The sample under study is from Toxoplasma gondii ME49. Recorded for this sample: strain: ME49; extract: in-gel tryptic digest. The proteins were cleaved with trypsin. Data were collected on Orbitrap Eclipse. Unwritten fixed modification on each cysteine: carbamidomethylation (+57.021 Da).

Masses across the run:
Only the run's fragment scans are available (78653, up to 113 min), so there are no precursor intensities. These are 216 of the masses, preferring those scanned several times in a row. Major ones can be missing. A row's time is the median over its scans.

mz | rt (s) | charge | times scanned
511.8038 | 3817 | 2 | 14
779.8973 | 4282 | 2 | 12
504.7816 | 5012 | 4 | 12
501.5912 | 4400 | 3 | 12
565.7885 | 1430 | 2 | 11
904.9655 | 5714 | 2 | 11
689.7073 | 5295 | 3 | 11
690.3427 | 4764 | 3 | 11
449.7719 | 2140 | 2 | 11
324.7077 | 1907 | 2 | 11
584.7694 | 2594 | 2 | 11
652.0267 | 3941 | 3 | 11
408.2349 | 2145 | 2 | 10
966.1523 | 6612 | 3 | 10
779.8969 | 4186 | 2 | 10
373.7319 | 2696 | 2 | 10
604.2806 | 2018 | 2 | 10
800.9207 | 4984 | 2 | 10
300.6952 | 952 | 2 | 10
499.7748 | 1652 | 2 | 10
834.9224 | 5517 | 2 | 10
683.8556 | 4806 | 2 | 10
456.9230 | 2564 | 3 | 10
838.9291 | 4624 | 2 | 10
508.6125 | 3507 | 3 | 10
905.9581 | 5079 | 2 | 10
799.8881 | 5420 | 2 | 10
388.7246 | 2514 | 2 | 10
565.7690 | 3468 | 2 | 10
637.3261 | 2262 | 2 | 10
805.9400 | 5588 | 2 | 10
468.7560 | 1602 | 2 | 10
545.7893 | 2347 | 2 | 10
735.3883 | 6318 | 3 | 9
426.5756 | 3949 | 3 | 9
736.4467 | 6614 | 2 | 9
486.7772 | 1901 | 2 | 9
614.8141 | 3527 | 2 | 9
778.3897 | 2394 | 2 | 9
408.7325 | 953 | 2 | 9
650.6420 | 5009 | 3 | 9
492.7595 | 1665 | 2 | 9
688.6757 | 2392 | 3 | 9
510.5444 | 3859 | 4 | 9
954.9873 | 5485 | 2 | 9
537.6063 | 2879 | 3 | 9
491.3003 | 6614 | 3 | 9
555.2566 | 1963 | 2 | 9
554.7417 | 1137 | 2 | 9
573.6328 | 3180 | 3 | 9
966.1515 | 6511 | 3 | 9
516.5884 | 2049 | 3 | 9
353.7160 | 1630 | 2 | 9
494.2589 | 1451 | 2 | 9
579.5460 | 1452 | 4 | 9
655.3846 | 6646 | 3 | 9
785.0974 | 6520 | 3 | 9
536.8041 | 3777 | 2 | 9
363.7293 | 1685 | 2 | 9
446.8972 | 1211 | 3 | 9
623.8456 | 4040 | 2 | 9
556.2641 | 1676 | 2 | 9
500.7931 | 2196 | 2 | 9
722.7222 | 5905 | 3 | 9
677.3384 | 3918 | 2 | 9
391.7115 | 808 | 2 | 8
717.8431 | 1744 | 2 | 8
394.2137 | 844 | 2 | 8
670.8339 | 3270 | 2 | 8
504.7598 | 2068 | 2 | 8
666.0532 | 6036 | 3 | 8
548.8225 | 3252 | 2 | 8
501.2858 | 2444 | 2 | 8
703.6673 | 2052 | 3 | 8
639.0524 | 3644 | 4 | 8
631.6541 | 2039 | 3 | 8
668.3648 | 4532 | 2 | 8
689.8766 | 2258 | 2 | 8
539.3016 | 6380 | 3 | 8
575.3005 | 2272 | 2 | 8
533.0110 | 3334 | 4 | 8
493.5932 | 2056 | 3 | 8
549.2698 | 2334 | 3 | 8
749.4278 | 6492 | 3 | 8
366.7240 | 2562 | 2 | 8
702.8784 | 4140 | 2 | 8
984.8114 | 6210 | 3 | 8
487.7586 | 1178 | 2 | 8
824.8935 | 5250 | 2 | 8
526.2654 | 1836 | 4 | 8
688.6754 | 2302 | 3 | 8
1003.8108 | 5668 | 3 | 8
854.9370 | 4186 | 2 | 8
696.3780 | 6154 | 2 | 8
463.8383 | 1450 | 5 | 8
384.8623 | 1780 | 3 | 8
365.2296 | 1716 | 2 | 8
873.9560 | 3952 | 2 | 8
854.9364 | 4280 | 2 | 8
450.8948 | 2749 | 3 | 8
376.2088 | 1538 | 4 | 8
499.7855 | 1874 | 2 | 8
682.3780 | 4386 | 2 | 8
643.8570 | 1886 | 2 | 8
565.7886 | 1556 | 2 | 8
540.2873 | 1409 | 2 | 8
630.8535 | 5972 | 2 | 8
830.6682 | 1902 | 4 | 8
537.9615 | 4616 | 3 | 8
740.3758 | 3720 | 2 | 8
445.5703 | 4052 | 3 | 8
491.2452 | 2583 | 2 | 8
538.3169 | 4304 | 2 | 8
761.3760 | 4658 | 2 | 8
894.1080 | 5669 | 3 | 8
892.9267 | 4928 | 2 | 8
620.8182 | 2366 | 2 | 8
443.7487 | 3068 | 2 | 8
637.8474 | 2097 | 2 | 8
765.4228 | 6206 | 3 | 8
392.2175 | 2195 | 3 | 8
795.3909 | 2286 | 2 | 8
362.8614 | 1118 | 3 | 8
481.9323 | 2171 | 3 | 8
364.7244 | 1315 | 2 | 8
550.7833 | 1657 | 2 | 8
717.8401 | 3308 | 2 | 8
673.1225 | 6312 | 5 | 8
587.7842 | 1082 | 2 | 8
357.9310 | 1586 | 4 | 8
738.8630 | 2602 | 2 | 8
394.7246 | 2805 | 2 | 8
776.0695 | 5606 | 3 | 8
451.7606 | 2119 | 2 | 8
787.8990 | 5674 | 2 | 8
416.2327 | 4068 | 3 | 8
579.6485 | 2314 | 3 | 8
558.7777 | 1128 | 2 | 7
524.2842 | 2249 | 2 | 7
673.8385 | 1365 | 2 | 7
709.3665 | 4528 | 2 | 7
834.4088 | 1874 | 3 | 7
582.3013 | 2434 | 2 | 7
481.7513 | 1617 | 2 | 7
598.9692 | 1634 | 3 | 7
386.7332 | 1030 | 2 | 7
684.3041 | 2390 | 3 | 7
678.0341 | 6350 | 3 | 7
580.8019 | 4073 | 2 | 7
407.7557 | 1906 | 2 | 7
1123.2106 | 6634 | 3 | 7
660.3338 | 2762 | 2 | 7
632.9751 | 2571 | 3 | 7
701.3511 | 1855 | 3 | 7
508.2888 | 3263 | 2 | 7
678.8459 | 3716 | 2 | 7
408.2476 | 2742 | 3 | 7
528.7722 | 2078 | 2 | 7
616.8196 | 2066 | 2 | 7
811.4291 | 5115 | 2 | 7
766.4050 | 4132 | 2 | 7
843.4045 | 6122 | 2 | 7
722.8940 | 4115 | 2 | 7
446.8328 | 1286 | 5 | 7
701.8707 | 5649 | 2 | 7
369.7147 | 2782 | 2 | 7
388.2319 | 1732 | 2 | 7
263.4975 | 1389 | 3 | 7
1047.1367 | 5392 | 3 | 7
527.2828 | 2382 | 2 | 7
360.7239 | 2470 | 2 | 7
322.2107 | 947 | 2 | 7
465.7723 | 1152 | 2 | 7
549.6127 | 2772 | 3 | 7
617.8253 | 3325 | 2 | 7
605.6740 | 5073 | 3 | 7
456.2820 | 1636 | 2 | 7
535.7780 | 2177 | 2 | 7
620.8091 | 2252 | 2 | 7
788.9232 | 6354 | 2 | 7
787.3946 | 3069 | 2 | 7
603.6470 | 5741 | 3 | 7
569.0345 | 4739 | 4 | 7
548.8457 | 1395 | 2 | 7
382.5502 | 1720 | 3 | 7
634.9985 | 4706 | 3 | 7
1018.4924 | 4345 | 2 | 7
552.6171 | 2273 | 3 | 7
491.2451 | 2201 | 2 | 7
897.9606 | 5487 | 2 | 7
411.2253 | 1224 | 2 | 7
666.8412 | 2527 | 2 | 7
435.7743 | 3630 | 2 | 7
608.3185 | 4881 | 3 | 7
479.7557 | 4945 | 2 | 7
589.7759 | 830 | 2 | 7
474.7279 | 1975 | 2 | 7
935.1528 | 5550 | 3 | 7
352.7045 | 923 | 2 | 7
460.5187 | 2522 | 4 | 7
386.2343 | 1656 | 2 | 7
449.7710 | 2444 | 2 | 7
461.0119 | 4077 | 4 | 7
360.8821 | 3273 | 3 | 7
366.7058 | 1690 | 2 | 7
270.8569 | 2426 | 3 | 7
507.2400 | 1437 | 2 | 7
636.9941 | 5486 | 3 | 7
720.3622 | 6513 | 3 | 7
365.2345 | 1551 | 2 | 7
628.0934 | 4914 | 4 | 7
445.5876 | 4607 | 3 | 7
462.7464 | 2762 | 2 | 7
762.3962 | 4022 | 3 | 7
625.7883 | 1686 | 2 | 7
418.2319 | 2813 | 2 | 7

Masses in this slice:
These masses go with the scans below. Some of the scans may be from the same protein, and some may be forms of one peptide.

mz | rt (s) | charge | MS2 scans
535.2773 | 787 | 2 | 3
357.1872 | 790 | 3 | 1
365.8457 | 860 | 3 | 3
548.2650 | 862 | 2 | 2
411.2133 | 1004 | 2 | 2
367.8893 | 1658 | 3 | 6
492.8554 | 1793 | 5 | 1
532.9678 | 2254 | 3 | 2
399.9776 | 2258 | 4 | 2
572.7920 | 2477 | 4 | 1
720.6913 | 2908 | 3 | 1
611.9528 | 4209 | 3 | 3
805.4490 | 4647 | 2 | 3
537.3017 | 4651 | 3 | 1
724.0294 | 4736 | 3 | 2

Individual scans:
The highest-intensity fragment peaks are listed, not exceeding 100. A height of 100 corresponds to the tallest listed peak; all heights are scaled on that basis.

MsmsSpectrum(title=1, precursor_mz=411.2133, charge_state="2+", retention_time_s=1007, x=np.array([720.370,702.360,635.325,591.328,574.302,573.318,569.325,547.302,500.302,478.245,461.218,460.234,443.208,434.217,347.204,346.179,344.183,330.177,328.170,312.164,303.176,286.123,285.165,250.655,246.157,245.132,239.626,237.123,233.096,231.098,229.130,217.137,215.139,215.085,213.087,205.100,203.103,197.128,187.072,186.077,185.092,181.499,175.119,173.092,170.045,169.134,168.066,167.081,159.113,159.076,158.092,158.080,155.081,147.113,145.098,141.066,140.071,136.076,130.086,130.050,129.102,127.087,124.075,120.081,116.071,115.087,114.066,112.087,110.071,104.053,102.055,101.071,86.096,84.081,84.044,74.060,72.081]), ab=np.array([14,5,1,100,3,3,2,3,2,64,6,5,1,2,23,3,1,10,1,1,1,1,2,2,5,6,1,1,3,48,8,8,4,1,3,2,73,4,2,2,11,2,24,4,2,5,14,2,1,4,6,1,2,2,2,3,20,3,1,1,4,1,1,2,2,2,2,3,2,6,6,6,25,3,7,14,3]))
Peaks accounted for:
- y1+ +R, 175.119
- y2+ +A, 246.157
- y3+ +T, 347.204
- y4+ +M, 478.245
- y4++, 239.626
- y5+ +I, 591.328
- y6+ +E, 720.370
- b2+ +TE, 231.098
- b3+ +I, 344.183
- y1-NH3+, 158.092
- y2-NH3+, 229.130
- y3-NH3+, 330.177
- y4-H2O+, 460.234
- y4-NH3+, 461.218
- y5-H2O+, 573.318
- y5-NH3+, 574.302
- y6-H2O+, 702.360
- b2-H2O+, 213.087
- a1+, 74.060
- a2+, 203.103
- internal TA-CO, 145.098
- internal TA-H2O, 155.081
- internal TA, 173.092
- internal MT-CO, 205.100
- internal MT-H2O, 215.085
- internal IM-CO, 217.137
- internal MT, 233.096
- internal IM, 245.132
- internal IMT-H2O, 328.170
- internal IMT, 346.179
- Imm-E-H2O, 84.044
- Imm-L/I, 86.096
- Imm-E, 102.055
- Imm-M, 104.053
- Imm-R-NH3, 112.087
Proposed sequence: TEIMTAR
Assignment confidence: 99%

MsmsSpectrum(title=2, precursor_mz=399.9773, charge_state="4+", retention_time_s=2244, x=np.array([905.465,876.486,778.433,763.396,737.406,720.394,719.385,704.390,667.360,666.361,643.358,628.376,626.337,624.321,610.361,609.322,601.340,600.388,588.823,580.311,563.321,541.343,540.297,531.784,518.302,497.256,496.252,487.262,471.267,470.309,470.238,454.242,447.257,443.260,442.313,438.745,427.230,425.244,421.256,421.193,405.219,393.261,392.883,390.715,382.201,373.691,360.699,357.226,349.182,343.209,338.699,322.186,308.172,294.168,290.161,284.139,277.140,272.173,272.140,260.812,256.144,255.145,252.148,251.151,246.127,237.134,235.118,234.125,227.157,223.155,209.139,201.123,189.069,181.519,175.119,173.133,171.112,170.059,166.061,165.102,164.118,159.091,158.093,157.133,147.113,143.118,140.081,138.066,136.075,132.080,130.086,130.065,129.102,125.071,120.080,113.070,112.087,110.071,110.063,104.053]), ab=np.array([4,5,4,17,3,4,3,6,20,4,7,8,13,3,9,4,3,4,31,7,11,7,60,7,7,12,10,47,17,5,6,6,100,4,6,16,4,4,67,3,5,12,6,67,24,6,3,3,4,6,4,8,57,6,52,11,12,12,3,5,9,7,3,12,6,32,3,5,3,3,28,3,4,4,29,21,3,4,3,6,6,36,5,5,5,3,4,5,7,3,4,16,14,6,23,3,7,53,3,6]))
Peaks accounted for:
- y1+ +R, 175.119
- y4+ +PTN, 487.262
- y5+ +R, 643.358
- y5++, 322.186
- y6++ +H, 390.715
- y6+++, 260.812
- y7++ +L, 447.257
- y8++ +W, 540.297
- y9++ +P, 588.823
- y9+++, 392.883
- b2+ +HV, 237.134
- b3+ +A, 308.172
- b4+ +L, 421.256
- b6+ +PW, 704.390
- y1-NH3+, 158.093
- y4-NH3+, 470.238
- y5-NH3+, 626.337
- y6-NH3+, 763.396
- y6-NH3++, 382.201
- y7-NH3+, 876.486
- y7-NH3++, 438.745
- y8-NH3++, 531.784
- y9-NH3++, 580.311
- b3-H2O+, 290.161
- a2+, 209.139
- a4+, 393.261
- internal VA-CO, 143.118
- internal VA, 171.112
- internal LH-CO, 223.155
- internal LH, 251.151
- internal PW-CO, 256.144
- internal PW, 284.139
- internal HR, 294.168
- Imm-H, 110.071
- Imm-R-NH3, 112.087
- Imm-W, 159.091
Proposed sequence: HVALPWLHRPTNR
Assignment confidence: 99%

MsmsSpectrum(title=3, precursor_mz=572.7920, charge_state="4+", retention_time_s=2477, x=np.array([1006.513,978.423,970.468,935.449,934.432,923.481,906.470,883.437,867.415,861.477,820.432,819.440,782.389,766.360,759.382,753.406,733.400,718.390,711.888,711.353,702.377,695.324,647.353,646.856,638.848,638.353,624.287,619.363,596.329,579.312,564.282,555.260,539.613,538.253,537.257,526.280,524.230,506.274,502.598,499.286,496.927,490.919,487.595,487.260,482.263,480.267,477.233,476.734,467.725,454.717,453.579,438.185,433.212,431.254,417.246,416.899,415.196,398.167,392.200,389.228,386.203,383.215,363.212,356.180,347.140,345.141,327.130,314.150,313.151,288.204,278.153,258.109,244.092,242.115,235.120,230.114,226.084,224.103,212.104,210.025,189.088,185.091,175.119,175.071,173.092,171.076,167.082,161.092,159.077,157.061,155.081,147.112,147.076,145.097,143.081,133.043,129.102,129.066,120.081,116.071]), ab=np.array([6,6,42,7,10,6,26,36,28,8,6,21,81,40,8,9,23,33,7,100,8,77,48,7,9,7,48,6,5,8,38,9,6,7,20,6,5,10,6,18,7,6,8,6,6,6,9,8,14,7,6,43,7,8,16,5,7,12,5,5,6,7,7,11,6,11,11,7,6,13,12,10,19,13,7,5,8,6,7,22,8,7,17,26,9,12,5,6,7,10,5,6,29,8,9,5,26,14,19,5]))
Peaks accounted for:
- y1+ +K, 147.112
- y2+ +M, 278.153
- y3+ +C, 438.185
- y4+ +V, 537.257
- y5+ +S, 624.287
- y6+ +A, 695.324
- y7+ +A, 766.360
- y8+ +T, 867.415
- b4+, 386.203
- b5+ +L, 499.286
- b7+ +PH, 733.400
- b8++ +K, 431.254
- b12++, 647.353
- y1-H2O+, 129.102
- b3-H2O++, 120.081
- b4-NH3++, 185.091
- b5-NH3+, 482.263
- b6-NH3+, 579.312
- b12-H2O++, 638.353
- b12-NH3++, 638.848
- b13-H2O++, 702.377
- internal AAS-H2O, 212.104
- internal AAS, 230.114
- internal GAE, 258.109
- internal SVC, 347.140
- internal PHK, 363.212
- internal PSFT, 433.212
- Imm-C(cam), 133.043
Proposed sequence: KGAELPHKPSFTQTAASVCMK
Assignment confidence: 99%
Another precursor seems to contribute: SSSATYMELR/2 at m/z 572.77, with b2+ 175.071, y1+ 175.119, y2+ 288.204, y3+ 417.246, y5+ 711.353, y7+ 883.437, y8+ 970.468

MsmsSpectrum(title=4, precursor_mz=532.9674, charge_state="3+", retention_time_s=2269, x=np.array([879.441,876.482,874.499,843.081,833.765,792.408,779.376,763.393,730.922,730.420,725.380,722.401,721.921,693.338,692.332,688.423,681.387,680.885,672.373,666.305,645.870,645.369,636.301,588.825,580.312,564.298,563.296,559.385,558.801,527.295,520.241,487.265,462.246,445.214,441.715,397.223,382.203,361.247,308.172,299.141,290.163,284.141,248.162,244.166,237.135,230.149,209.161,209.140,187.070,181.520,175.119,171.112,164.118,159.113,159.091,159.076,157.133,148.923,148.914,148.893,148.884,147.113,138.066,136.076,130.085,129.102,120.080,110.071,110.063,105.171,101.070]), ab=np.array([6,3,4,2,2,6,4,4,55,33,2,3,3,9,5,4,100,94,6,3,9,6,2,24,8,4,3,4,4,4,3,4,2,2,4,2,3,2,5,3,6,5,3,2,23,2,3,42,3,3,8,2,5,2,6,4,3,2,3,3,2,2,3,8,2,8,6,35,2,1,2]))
Same neutral mass as scan 2, at another charge and at about the same time. Recurring here: scan 2's b2+, b3+, y1+, y4+ and y9++.
Peaks accounted for:
- y1+ +R, 175.119
- y4+ +PTN, 487.265
- y9++, 588.825
- y10++ +L, 645.369
- y11++ +A, 680.885
- y12++ +V, 730.420
- b2+ +HV, 237.135
- b3+ +A, 308.172
- y6-NH3+, 763.393
- y6-NH3++, 382.203
- y7-NH3+, 876.482
- y9-NH3++, 580.312
- y11-NH3++, 672.373
- b3-H2O+, 290.163
- b11-H2O++, 645.870
- a2+, 209.140
- prec-NH3+++, 527.295
- internal VA, 171.112
- internal PW, 284.141
- internal LPW, 397.223
- Imm-H, 110.071
- Imm-W, 159.091
- y11++ iso1, 681.387
- y12++ iso1, 730.922
Proposed sequence: HVALPWLHRPTNR
Assignment confidence: 99%

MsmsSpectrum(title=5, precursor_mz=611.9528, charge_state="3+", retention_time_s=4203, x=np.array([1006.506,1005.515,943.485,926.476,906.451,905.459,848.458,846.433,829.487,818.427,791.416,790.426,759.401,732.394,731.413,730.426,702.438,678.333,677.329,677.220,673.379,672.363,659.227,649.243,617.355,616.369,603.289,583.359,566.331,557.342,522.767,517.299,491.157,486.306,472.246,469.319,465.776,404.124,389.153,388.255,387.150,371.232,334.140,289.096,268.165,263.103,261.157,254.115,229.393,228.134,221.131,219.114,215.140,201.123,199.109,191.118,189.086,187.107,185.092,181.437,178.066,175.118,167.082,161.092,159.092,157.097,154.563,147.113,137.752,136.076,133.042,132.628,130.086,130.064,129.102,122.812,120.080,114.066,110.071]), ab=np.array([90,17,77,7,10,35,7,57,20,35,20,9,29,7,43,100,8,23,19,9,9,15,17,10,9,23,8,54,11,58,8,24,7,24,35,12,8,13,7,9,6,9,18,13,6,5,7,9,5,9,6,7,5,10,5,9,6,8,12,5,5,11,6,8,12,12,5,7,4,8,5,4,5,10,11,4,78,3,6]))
Peaks accounted for:
- y1+ +R, 175.118
- y4+ +PTI, 486.306
- y5+ +A, 557.342
- y6+ +D, 672.363
- y7+ +S, 759.401
- y8+ +S, 846.433
- y9+ +P, 943.485
- y9++, 472.246
- y10++ +T, 522.767
- b2+ +CQ, 289.096
- b3+ +D, 404.124
- b4+ +S, 491.157
- b5-H2O+, 659.227
- a1+, 133.042
- internal PSSD, 387.150
- Imm-W, 159.092
Proposed sequence: CQDSWLTPSSDAPTIR
Assignment confidence: 99%
Another precursor seems to contribute: KGVAINFVTSSDVEQLK/3 at m/z 612.33, with y1+ 147.113, y3+ 388.255, y4+ 517.299, b6+ 583.359, y5+ 616.369, b7+ 730.426, y7+ 818.427, y8+ 905.459, y9+ 1006.506

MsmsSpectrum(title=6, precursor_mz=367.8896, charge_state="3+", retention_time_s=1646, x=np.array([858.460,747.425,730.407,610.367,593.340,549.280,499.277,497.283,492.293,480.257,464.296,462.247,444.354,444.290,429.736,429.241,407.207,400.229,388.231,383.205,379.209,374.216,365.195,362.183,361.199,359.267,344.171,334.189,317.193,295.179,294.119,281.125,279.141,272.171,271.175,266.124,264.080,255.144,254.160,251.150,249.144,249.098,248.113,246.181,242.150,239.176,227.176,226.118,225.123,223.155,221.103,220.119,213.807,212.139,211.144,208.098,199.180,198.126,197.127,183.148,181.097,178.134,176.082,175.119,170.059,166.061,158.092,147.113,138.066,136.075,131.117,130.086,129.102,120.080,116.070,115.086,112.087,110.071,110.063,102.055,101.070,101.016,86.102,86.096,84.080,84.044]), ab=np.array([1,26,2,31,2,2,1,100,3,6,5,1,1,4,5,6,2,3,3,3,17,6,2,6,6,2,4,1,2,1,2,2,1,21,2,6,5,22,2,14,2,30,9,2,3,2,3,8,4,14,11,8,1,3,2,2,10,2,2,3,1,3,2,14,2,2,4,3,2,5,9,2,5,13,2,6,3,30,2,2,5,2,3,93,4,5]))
Peaks accounted for:
- y1+ +R, 175.119
- y2+ +P, 272.171
- y3+ +Q, 400.229
- y4+ +P, 497.283
- y4++, 249.144
- y5+ +L, 610.367
- y6+ +H, 747.425
- y6++, 374.216
- b2+ +IL, 227.176
- b4+ +QH, 492.293
- y1-NH3+, 158.092
- y2-H2O+, 254.160
- y2-NH3+, 255.144
- y3-NH3+, 383.205
- y4-NH3+, 480.257
- y5-NH3+, 593.340
- y7-NH3+, 858.460
- y7-NH3++, 429.736
- a2+, 199.180
- a4+, 464.296
- internal LP-CO, 183.148
- internal PQ-CO, 198.126
- internal LP, 211.144
- internal HL-CO, 223.155
- internal PQ, 226.118
- internal LQ, 242.150
- internal HL, 251.150
- internal QH, 266.124
- internal LQH, 379.209
- Imm-Q-NH3, 84.044
- Imm-L/I, 86.096
- Imm-Q, 101.070
- Imm-H, 110.071
- Imm-R-NH3, 112.087
Proposed sequence: ILQHLPQPR
Assignment confidence: 99%

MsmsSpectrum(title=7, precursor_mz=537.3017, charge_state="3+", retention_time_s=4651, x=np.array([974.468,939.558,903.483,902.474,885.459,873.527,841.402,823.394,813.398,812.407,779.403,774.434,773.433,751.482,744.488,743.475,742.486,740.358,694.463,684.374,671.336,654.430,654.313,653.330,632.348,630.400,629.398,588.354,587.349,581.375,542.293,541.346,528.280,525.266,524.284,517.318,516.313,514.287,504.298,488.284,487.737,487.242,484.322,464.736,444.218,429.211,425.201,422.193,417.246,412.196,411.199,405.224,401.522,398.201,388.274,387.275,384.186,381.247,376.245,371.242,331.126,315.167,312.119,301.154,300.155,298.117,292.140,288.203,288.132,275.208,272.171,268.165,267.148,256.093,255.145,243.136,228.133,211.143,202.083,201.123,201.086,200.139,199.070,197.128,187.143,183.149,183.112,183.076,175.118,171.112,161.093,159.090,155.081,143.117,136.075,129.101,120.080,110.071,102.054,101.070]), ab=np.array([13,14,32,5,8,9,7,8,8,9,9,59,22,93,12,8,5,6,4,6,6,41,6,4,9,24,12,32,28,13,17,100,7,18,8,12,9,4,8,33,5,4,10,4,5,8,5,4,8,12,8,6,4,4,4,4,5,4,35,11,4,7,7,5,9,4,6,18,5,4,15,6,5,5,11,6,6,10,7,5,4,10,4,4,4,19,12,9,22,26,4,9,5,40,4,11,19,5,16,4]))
Peaks accounted for:
- y1+ +R, 175.118
- y2+ +P, 272.171
- y3+ +V, 371.242
- y4+ +L, 484.322
- y5+ +G, 541.346
- y6+ +L, 654.430
- y7+ +P, 751.482
- y7++, 376.245
- y9+ +ST, 939.558
- b2+ +QV, 228.133
- b3+ +S, 315.167
- b4+ +N, 429.211
- b5+ +I, 542.293
- b6+ +E, 671.336
- y2-NH3+, 255.145
- b4-H2O+, 411.199
- b5-H2O+, 524.284
- b5-NH3+, 525.266
- b6-H2O+, 653.330
- b6-NH3+, 654.313
- b7-H2O+, 740.358
- b8-H2O+, 841.402
- a1+, 101.070
- a2+, 200.139
- internal PLG, 268.165
- internal PLGL, 381.247
- Imm-E, 102.054
Proposed sequence: QVSNIESTPLGLVPR
Assignment confidence: 99%

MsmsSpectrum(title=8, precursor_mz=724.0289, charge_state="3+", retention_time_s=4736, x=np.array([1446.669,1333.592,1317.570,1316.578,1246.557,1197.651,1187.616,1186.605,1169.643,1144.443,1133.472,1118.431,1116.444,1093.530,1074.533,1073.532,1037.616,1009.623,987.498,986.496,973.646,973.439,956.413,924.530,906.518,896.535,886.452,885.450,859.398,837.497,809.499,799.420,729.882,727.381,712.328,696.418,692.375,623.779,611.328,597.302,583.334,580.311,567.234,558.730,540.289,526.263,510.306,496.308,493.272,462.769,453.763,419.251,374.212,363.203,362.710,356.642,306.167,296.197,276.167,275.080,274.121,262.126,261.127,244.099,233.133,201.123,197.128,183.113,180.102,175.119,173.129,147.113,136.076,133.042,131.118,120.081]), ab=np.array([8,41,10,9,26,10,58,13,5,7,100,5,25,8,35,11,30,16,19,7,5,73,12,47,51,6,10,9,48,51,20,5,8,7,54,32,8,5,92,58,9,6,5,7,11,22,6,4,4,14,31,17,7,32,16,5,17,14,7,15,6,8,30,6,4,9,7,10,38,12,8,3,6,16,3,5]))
Peaks accounted for:
- y1+ +R, 175.119
- y2+ +T, 276.167
- y3+ +S, 363.203
- y4+ +Y, 526.263
- y5+ +A, 597.302
- y6+ +D, 712.328
- y7+ +F, 859.398
- y8+ +N, 973.439
- y9+ +C, 1133.472
- y9++, 567.234
- y10+ +L, 1246.557
- y10++, 623.779
- y11+ +S, 1333.592
- y12+ +I, 1446.669
- b6+, 540.289
- b7+ +A, 611.328
- b7++, 306.167
- b8++ +I, 362.710
- b9+ +I, 837.497
- b9++, 419.251
- b10+ +S, 924.530
- b10++, 462.769
- b11+ +L, 1037.616
- b12+ +C, 1197.651
- b14++ +NF, 729.882
- y8-NH3+, 956.413
- y9-NH3+, 1116.444
- y9-NH3++, 558.730
- b10-H2O+, 906.518
- b10-H2O++, 453.763
- b11-H2O++, 510.306
- a7+, 583.334
- a9+, 809.499
- a10+, 896.535
- a11+, 1009.623
- a12+, 1169.643
- internal IS-CO, 173.129
- internal IS-H2O, 183.113
- internal IS, 201.123
- internal LC, 274.121
- internal CN, 275.080
- Imm-F, 120.081
- Imm-C(cam), 133.042
- Imm-Y, 136.076
Proposed sequence: RPGSAAAIISLCNFDAYSTR
Assignment confidence: 99%
Another precursor seems to contribute: LM[Oxidation]LSTSAFSFQAK/2 at m/z 723.87, with y1+ 147.113, b2+ 261.127, b3+ 374.212, y5+ 580.311, y6+ 727.381, y8+ 885.450, y9+ 986.496, y10+ 1073.532

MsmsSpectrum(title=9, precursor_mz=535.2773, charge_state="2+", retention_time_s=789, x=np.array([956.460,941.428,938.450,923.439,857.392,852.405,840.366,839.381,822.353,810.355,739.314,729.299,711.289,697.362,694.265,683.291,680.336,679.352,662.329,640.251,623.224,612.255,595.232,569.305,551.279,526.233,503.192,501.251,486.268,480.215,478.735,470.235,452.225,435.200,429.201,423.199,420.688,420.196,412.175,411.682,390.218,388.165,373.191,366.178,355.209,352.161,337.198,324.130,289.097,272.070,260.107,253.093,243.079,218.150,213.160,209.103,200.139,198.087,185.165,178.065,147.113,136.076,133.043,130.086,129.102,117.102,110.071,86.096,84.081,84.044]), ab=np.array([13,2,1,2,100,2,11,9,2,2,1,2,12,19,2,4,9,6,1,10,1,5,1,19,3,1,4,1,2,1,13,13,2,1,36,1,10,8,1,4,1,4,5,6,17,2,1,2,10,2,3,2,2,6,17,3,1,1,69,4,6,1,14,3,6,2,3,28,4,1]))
Peaks accounted for:
- y1+ +K, 147.113
- y2+ +A, 218.150
- y3+ +H, 355.209
- y4+ +D, 470.235
- y5+ +V, 569.305
- y6+ +Q, 697.362
- y7+ +C, 857.392
- y7++, 429.201
- y8+ +V, 956.460
- y8++, 478.735
- b2+ +LV, 213.160
- b3+ +C, 373.191
- b4+ +Q, 501.251
- b7+ +VDH, 852.405
- b8+ +A, 923.439
- y1-H2O+, 129.102
- y1-NH3+, 130.086
- y2-H2O+, 200.139
- y3-H2O+, 337.198
- y4-H2O+, 452.225
- y6-H2O+, 679.352
- y6-NH3+, 680.336
- y7-H2O+, 839.381
- y7-NH3+, 840.366
- y7-H2O++, 420.196
- y7-NH3++, 420.688
- y8-H2O+, 938.450
- a2+, 185.165
- internal HA, 209.103
- internal DH, 253.093
- internal VC, 260.107
- internal CQ, 289.097
- internal DHA, 324.130
- internal VDH, 352.161
- internal VCQ, 388.165
- internal VDHA, 423.199
- internal CQVD, 503.192
- Imm-Q-NH3, 84.044
- Imm-K-NH3, 84.081
- Imm-L/I, 86.096
- Imm-H, 110.071
- Imm-C(cam), 133.043
Proposed sequence: LVCQVDHAK
Assignment confidence: 99%

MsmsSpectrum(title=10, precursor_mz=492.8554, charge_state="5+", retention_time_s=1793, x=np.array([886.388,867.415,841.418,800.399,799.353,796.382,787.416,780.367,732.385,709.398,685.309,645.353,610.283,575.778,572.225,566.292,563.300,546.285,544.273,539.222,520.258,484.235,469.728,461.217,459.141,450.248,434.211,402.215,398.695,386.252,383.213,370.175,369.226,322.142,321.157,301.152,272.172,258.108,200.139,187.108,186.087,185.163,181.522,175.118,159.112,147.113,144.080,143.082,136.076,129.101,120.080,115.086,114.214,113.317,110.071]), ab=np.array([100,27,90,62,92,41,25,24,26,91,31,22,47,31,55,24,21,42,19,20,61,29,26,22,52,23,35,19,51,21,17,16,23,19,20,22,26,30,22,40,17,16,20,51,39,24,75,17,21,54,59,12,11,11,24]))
Relative to scan 3, the neutral mass is about 172.10 Da heavier. Moved by the same mass: that scan's y2+ to 450.248 (y3+ here), y3+ to 610.283 (y4+ here), y5+ to 796.382 (y6+ here), y6+ to 867.415 (y7+ here).
Peaks accounted for:
- y1+ +R, 175.118
- y3+ +M[Oxidation]K, 450.248
- y4+ +C, 610.283
- y6+ +SV, 796.382
- y6++, 398.695
- y7+ +A, 867.415
- y7++, 434.211
- y8++ +A, 469.728
- y9++ +T, 520.258
- y14++, 800.399
- y3-CH4SO+, 386.252
- y4-CH4SO+, 546.285
- y5-CH4SO+, 645.353
- y6-CH4SO+, 732.385
- y7-CH4SO++, 402.215
- y8-NH3++, 461.217
- y10-NH3++, 575.778
- b3-H2O++, 120.080
- internal GAE, 258.108
- internal QTA, 301.152
- Imm-H, 110.071
Proposed sequence: KGAELPHKPSFTQTAASVCM[Oxidation]KR
Assignment confidence: 90%

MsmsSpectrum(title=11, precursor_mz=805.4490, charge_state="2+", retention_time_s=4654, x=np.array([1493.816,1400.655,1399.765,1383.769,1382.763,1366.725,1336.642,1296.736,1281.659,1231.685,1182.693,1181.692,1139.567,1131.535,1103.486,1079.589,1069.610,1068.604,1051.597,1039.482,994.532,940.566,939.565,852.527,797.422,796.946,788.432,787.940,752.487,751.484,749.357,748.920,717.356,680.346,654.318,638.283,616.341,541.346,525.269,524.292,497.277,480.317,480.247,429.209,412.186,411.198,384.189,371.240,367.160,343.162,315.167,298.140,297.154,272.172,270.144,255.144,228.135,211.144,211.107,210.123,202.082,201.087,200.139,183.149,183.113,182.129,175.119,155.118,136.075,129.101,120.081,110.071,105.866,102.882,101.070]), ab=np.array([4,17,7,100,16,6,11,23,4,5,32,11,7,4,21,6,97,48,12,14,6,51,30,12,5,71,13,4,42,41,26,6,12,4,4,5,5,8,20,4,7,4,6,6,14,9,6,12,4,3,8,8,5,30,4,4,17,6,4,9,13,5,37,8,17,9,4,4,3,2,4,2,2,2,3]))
Same neutral mass as scan 7, at another charge and at about the same time. Recurring here: scan 7's b3+, b4+, y1+, y2+, y3+, y5+, y7+ and y9+.
Peaks accounted for:
- y1+ +R, 175.119
- y2+ +P, 272.172
- y3+ +V, 371.240
- y5+ +GL, 541.346
- y7+ +PL, 751.484
- y8+ +T, 852.527
- y9+ +S, 939.565
- y10+ +E, 1068.604
- y11+ +I, 1181.692
- y13+ +SN, 1382.763
- b2+ +QV, 228.135
- b3+ +S, 315.167
- b4+ +N, 429.209
- y2-NH3+, 255.144
- b2-H2O+, 210.123
- b2-NH3+, 211.107
- b3-H2O+, 297.154
- b3-NH3+, 298.140
- b4-H2O+, 411.198
- b4-NH3+, 412.186
- b5-NH3+, 525.269
- a1+, 101.070
- a2+, 200.139
- internal PL-CO, 183.149
- internal SN, 202.082
- internal PL, 211.144
- internal PLGLV, 480.317
Proposed sequence: QVSNIESTPLGLVPR
Assignment confidence: 99%

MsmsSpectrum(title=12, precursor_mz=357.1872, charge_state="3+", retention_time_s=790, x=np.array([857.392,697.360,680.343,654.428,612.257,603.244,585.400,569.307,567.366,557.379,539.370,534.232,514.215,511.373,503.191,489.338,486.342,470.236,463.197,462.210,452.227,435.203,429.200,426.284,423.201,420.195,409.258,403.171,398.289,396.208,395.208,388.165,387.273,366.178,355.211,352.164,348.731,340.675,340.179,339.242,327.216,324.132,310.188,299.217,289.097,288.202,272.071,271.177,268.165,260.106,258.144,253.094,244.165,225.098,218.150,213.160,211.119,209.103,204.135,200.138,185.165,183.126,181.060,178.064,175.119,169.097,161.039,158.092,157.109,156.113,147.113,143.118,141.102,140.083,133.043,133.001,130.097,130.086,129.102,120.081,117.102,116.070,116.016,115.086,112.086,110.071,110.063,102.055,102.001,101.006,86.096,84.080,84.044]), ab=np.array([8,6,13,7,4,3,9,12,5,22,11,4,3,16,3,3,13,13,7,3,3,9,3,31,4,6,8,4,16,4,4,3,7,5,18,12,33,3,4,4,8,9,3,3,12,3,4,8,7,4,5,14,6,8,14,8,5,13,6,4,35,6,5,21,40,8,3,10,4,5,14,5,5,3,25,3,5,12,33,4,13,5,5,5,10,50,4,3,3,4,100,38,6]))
The same neutral mass as scan 9, at another charge and at about the same time. Shared peaks include scan 9's y1+, y2+, y3+, y4+, y5+, y6+, y7+ and y7++.
Peaks accounted for:
- y1+ +K, 147.113
- y2+ +A, 218.150
- y3+ +H, 355.211
- y4+ +D, 470.236
- y5+ +V, 569.307
- y6+ +Q, 697.360
- y7+ +C, 857.392
- y7++, 429.200
- b2+ +LV, 213.160
- y1-H2O+, 129.102
- y1-NH3+, 130.086
- y2-H2O+, 200.138
- y4-H2O+, 452.227
- y6-NH3+, 680.343
- y6-H2O++, 340.179
- y6-NH3++, 340.675
- y7-H2O++, 420.195
- a2+, 185.165
- internal DHA, 324.132
- internal VDH, 352.164
- internal VCQ, 388.165
- internal VDHA, 423.201
- internal CQVD, 503.191
- Imm-Q-NH3, 84.044
- Imm-K-NH3, 84.080
- Imm-L/I, 86.096
- Imm-H, 110.071
- Imm-C(cam), 133.043
Proposed sequence: LVCQVDHAK
Assignment confidence: 99%

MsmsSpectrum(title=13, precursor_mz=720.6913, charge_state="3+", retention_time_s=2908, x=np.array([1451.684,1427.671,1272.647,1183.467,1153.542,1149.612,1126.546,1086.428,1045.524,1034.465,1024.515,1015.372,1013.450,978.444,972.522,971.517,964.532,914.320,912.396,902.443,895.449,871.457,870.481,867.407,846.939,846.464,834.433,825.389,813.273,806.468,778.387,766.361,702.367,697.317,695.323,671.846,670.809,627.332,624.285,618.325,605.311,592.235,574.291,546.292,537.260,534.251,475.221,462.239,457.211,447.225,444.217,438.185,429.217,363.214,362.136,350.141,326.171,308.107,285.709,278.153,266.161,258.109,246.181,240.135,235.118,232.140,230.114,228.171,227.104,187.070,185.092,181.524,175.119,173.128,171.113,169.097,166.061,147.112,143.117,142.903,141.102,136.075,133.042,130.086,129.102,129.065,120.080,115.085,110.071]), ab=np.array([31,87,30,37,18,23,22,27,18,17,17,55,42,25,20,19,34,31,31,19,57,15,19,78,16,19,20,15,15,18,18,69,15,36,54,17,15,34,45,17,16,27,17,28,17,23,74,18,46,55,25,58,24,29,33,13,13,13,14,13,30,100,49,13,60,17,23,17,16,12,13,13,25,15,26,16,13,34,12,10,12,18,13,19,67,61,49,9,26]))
Relative to scan 3, the neutral mass is about 128.09 Da lighter. Shared peaks include scan 3's y1+, y2+, y3+, y4+, y5+, y6+, y7+ and y8+. Shifted by that mass: that scan's b4+ to 258.109 (b3+ here), b7+ to 605.311 (b6+ here).
Peaks accounted for:
- y1+ +K, 147.112
- y2+ +M, 278.153
- y3+ +C, 438.185
- y4+ +V, 537.260
- y5+ +S, 624.285
- y6+ +A, 695.323
- y7+ +A, 766.361
- y8+ +T, 867.407
- y13+, 1427.671
- y14++ +K, 778.387
- y16++ +PH, 895.449
- b2+ +GA, 129.065
- b3+ +E, 258.109
- b6+ +LPH, 605.311
- y1-H2O+, 129.102
- y1-NH3+, 130.086
- y9-NH3+, 978.444
- a3+, 230.114
- internal PHK, 363.214
- Imm-H, 110.071
- Imm-F, 120.080
- Imm-C(cam), 133.042
Proposed sequence: GAELPHKPSFTQTAASVCMK
Assignment confidence: 99%

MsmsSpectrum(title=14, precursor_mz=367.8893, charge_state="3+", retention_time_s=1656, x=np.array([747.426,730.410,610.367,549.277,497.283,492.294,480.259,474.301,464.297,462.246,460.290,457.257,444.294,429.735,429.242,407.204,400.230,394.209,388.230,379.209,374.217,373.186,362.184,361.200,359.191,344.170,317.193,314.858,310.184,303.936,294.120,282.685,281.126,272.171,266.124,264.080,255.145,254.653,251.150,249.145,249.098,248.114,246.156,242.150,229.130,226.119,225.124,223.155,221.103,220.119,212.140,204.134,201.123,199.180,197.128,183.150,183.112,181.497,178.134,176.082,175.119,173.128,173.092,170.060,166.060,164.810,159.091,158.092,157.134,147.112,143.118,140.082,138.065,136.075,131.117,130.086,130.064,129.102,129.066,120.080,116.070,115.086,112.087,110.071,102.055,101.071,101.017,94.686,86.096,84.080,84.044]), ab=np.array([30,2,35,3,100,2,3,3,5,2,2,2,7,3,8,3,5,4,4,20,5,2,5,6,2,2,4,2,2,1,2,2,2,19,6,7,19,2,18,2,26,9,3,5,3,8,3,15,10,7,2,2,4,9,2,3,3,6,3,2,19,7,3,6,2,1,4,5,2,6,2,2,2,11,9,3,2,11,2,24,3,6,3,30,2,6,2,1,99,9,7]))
The same precursor as scan 6 and at about the same time. Recurring here: that scan's y1+, y2+, y3+, y4+, y4++, y5+, y6+ and y6++.
Peaks accounted for:
- y1+ +R, 175.119
- y2+ +P, 272.171
- y3+ +Q, 400.230
- y4+ +P, 497.283
- y4++, 249.145
- y5+ +L, 610.367
- y6+ +H, 747.426
- y6++, 374.217
- b4+, 492.294
- y1-NH3+, 158.092
- y2-NH3+, 255.145
- y4-NH3+, 480.259
- y7-NH3++, 429.735
- a2+, 199.180
- a4+, 464.297
- internal HL-CO, 223.155
- internal PQ, 226.119
- internal LQ, 242.150
- internal HL, 251.150
- internal QH, 266.124
- internal LQH, 379.209
- Imm-Q-NH3, 84.044
- Imm-L/I, 86.096
- Imm-Q, 101.071
- Imm-H, 110.071
- Imm-R-NH3, 112.087
Proposed sequence: ILQHLPQPR
Assignment confidence: 98%

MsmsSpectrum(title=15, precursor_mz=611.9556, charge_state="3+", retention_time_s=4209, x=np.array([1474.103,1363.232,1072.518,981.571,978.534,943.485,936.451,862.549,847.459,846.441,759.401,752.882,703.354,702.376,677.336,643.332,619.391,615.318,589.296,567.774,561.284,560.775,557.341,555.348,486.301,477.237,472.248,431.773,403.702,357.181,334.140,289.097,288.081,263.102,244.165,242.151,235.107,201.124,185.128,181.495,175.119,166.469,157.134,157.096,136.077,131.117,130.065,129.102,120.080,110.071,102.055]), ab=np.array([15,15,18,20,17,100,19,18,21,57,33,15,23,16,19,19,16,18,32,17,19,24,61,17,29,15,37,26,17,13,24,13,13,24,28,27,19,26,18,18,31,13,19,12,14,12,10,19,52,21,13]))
Same precursor as scan 5 and at about the same time. The peaks in common include scan 5's b2+, y1+, y4+, y5+, y7+, y8+, y9+ and y9++.
Peaks accounted for:
- y1+ +R, 175.119
- y4+ +PTI, 486.301
- y5+ +A, 557.341
- y7+ +SD, 759.401
- y8+ +S, 846.441
- y9+ +P, 943.485
- y9++, 472.248
- b2+ +CQ, 289.097
Proposed sequence: CQDSWLTPSSDAPTIR
Assignment confidence: 90%

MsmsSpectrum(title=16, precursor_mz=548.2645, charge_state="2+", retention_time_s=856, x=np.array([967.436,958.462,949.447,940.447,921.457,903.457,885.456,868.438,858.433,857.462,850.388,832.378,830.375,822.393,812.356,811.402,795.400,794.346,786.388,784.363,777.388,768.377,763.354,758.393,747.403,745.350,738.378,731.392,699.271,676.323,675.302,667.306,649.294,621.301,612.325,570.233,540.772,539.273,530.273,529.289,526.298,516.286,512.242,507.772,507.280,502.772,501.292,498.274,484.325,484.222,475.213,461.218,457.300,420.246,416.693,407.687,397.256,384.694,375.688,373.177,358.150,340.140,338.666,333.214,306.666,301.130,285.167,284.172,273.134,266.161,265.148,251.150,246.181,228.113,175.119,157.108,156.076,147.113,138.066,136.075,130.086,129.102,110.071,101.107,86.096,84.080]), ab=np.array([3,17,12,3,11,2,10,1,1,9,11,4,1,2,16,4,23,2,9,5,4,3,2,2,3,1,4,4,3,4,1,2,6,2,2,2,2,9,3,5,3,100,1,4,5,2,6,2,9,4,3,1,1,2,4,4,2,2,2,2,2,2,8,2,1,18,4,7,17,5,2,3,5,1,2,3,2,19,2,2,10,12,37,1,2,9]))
Peaks accounted for:
- y1+ +K, 147.113
- y2+ +H, 284.172
- y3+ +L, 397.256
- y4+ +E, 526.298
- y6+ +PD, 738.378
- y7+ +G, 795.400
- y8+ +Y, 958.462
- b2+ +HY, 301.130
- b3+ +G, 358.150
- b5+ +PD, 570.233
- b6+ +E, 699.271
- b7+ +L, 812.356
- b8++ +H, 475.213
- y1-H2O+, 129.102
- y1-NH3+, 130.086
- y2-H2O+, 266.161
- y7-H2O+, 777.388
- y8-H2O+, 940.447
- b3-H2O+, 340.140
- b7-H2O+, 794.346
- a2+, 273.134
- a7+, 784.363
- Imm-K-NH3, 84.080
- Imm-L/I, 86.096
- Imm-K, 101.107
- Imm-H, 110.071
- Imm-Y, 136.075
Proposed sequence: HYGPDELHK
Assignment confidence: 99%
Another precursor seems to contribute: RQPFM[Oxidation]SSVK/2 at m/z 548.29, with y2+ 246.181, b2+ 285.167, y3+ 333.214, y4+ 420.246, b4+ 529.289, b5+ 676.323, b6+ 763.354, y7+ 811.402, b7+ 850.388

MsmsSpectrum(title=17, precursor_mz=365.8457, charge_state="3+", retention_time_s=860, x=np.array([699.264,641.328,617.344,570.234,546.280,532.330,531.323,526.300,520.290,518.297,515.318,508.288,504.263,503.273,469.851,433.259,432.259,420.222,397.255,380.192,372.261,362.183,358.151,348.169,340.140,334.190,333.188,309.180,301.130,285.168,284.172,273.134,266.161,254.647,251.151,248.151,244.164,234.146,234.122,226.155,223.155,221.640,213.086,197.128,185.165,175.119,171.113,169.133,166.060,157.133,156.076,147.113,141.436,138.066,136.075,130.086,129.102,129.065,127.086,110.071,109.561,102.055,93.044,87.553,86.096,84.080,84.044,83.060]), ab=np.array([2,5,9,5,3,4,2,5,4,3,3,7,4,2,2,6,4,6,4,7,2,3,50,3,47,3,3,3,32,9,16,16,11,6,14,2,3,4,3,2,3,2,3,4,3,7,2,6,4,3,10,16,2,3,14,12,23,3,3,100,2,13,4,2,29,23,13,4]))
Same neutral mass as scan 16, at another charge and at about the same time. Recurring here: that scan's b2+, b3+, b5+, y1+, y2+, y3+ and y4+.
Peaks accounted for:
- y1+ +K, 147.113
- y2+ +H, 284.172
- y3+ +L, 397.255
- y4+ +E, 526.300
- y5+ +D, 641.328
- b2+ +HY, 301.130
- b3+ +G, 358.151
- b5+ +PD, 570.234
- y1-H2O+, 129.102
- y1-NH3+, 130.086
- y2-H2O+, 266.161
- y4-H2O+, 508.288
- y4-H2O++, 254.647
- b3-H2O+, 340.140
- a2+, 273.134
- internal PD, 213.086
- internal LH-CO, 223.155
- internal LH, 251.151
- internal ELH-H2O, 362.183
- internal ELH, 380.192
- Imm-E-H2O, 84.044
- Imm-K-NH3, 84.080
- Imm-L/I, 86.096
- Imm-E, 102.055
- Imm-H, 110.071
- Imm-Y, 136.075
Proposed sequence: HYGPDELHK
Assignment confidence: 99%

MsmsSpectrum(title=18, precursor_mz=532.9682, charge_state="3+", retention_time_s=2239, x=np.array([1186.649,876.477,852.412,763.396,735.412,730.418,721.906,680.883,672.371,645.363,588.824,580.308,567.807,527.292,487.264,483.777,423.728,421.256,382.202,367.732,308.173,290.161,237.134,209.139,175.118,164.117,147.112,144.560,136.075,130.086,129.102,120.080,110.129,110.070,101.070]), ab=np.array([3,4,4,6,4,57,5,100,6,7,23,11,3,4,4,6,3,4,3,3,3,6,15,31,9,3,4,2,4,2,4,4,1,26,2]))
The same precursor as scan 4. The peaks in common include that scan's b2+, b3+, y1+, y4+, y9++, y10++, y11++ and y12++.
Peaks accounted for:
- y1+ +R, 175.118
- y4+ +PTN, 487.264
- y9++, 588.824
- y10++ +L, 645.363
- y11++ +A, 680.883
- y12++ +V, 730.418
- b2+ +HV, 237.134
- b3+ +A, 308.173
- b4+ +L, 421.256
- y6-NH3+, 763.396
- y6-NH3++, 382.202
- y7-NH3+, 876.477
- y9-NH3++, 580.308
- y11-NH3++, 672.371
- y12-NH3++, 721.906
- b3-H2O+, 290.161
- a2+, 209.139
- prec-NH3+++, 527.292
- Imm-H, 110.070
Proposed sequence: HVALPWLHRPTNR
Assignment confidence: 99%

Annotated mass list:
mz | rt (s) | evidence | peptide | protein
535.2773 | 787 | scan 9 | LVCQVDHAK | SPM2
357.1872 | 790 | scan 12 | LVCQVDHAK | SPM2
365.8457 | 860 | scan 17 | HYGPDELHK | SPM2
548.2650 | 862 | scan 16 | HYGPDELHK | SPM2
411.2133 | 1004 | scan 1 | TEIMTAR | SPM2
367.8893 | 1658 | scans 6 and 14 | ILQHLPQPR | SPM2
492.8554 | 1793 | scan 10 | KGAELPHKPSFTQTAASVCM[Oxidation]KR | SPM2
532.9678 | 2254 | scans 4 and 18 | HVALPWLHRPTNR | SPM2
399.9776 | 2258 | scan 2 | HVALPWLHRPTNR | SPM2
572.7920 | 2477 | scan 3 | KGAELPHKPSFTQTAASVCMK | SPM2
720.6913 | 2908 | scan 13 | GAELPHKPSFTQTAASVCMK | SPM2
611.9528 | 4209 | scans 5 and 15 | CQDSWLTPSSDAPTIR | SPM2
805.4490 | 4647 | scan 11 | QVSNIESTPLGLVPR | SPM2
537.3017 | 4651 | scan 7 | QVSNIESTPLGLVPR | SPM2
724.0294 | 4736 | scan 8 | RPGSAAAIISLCNFDAYSTR | SPM2

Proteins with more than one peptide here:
- Scans 1, 2, 3, 4, 5, 6, 7, 8, 9, 10, 11, 12, 13, 14, 15, 16, 17 and 18: 11 peptides of Microtubule associated protein SPM2 (SPM2, S8GR18). These scans cover residues 195-203, 219-245, 255-291, 296-311, 319-340 and 345-353 of its 357 residues.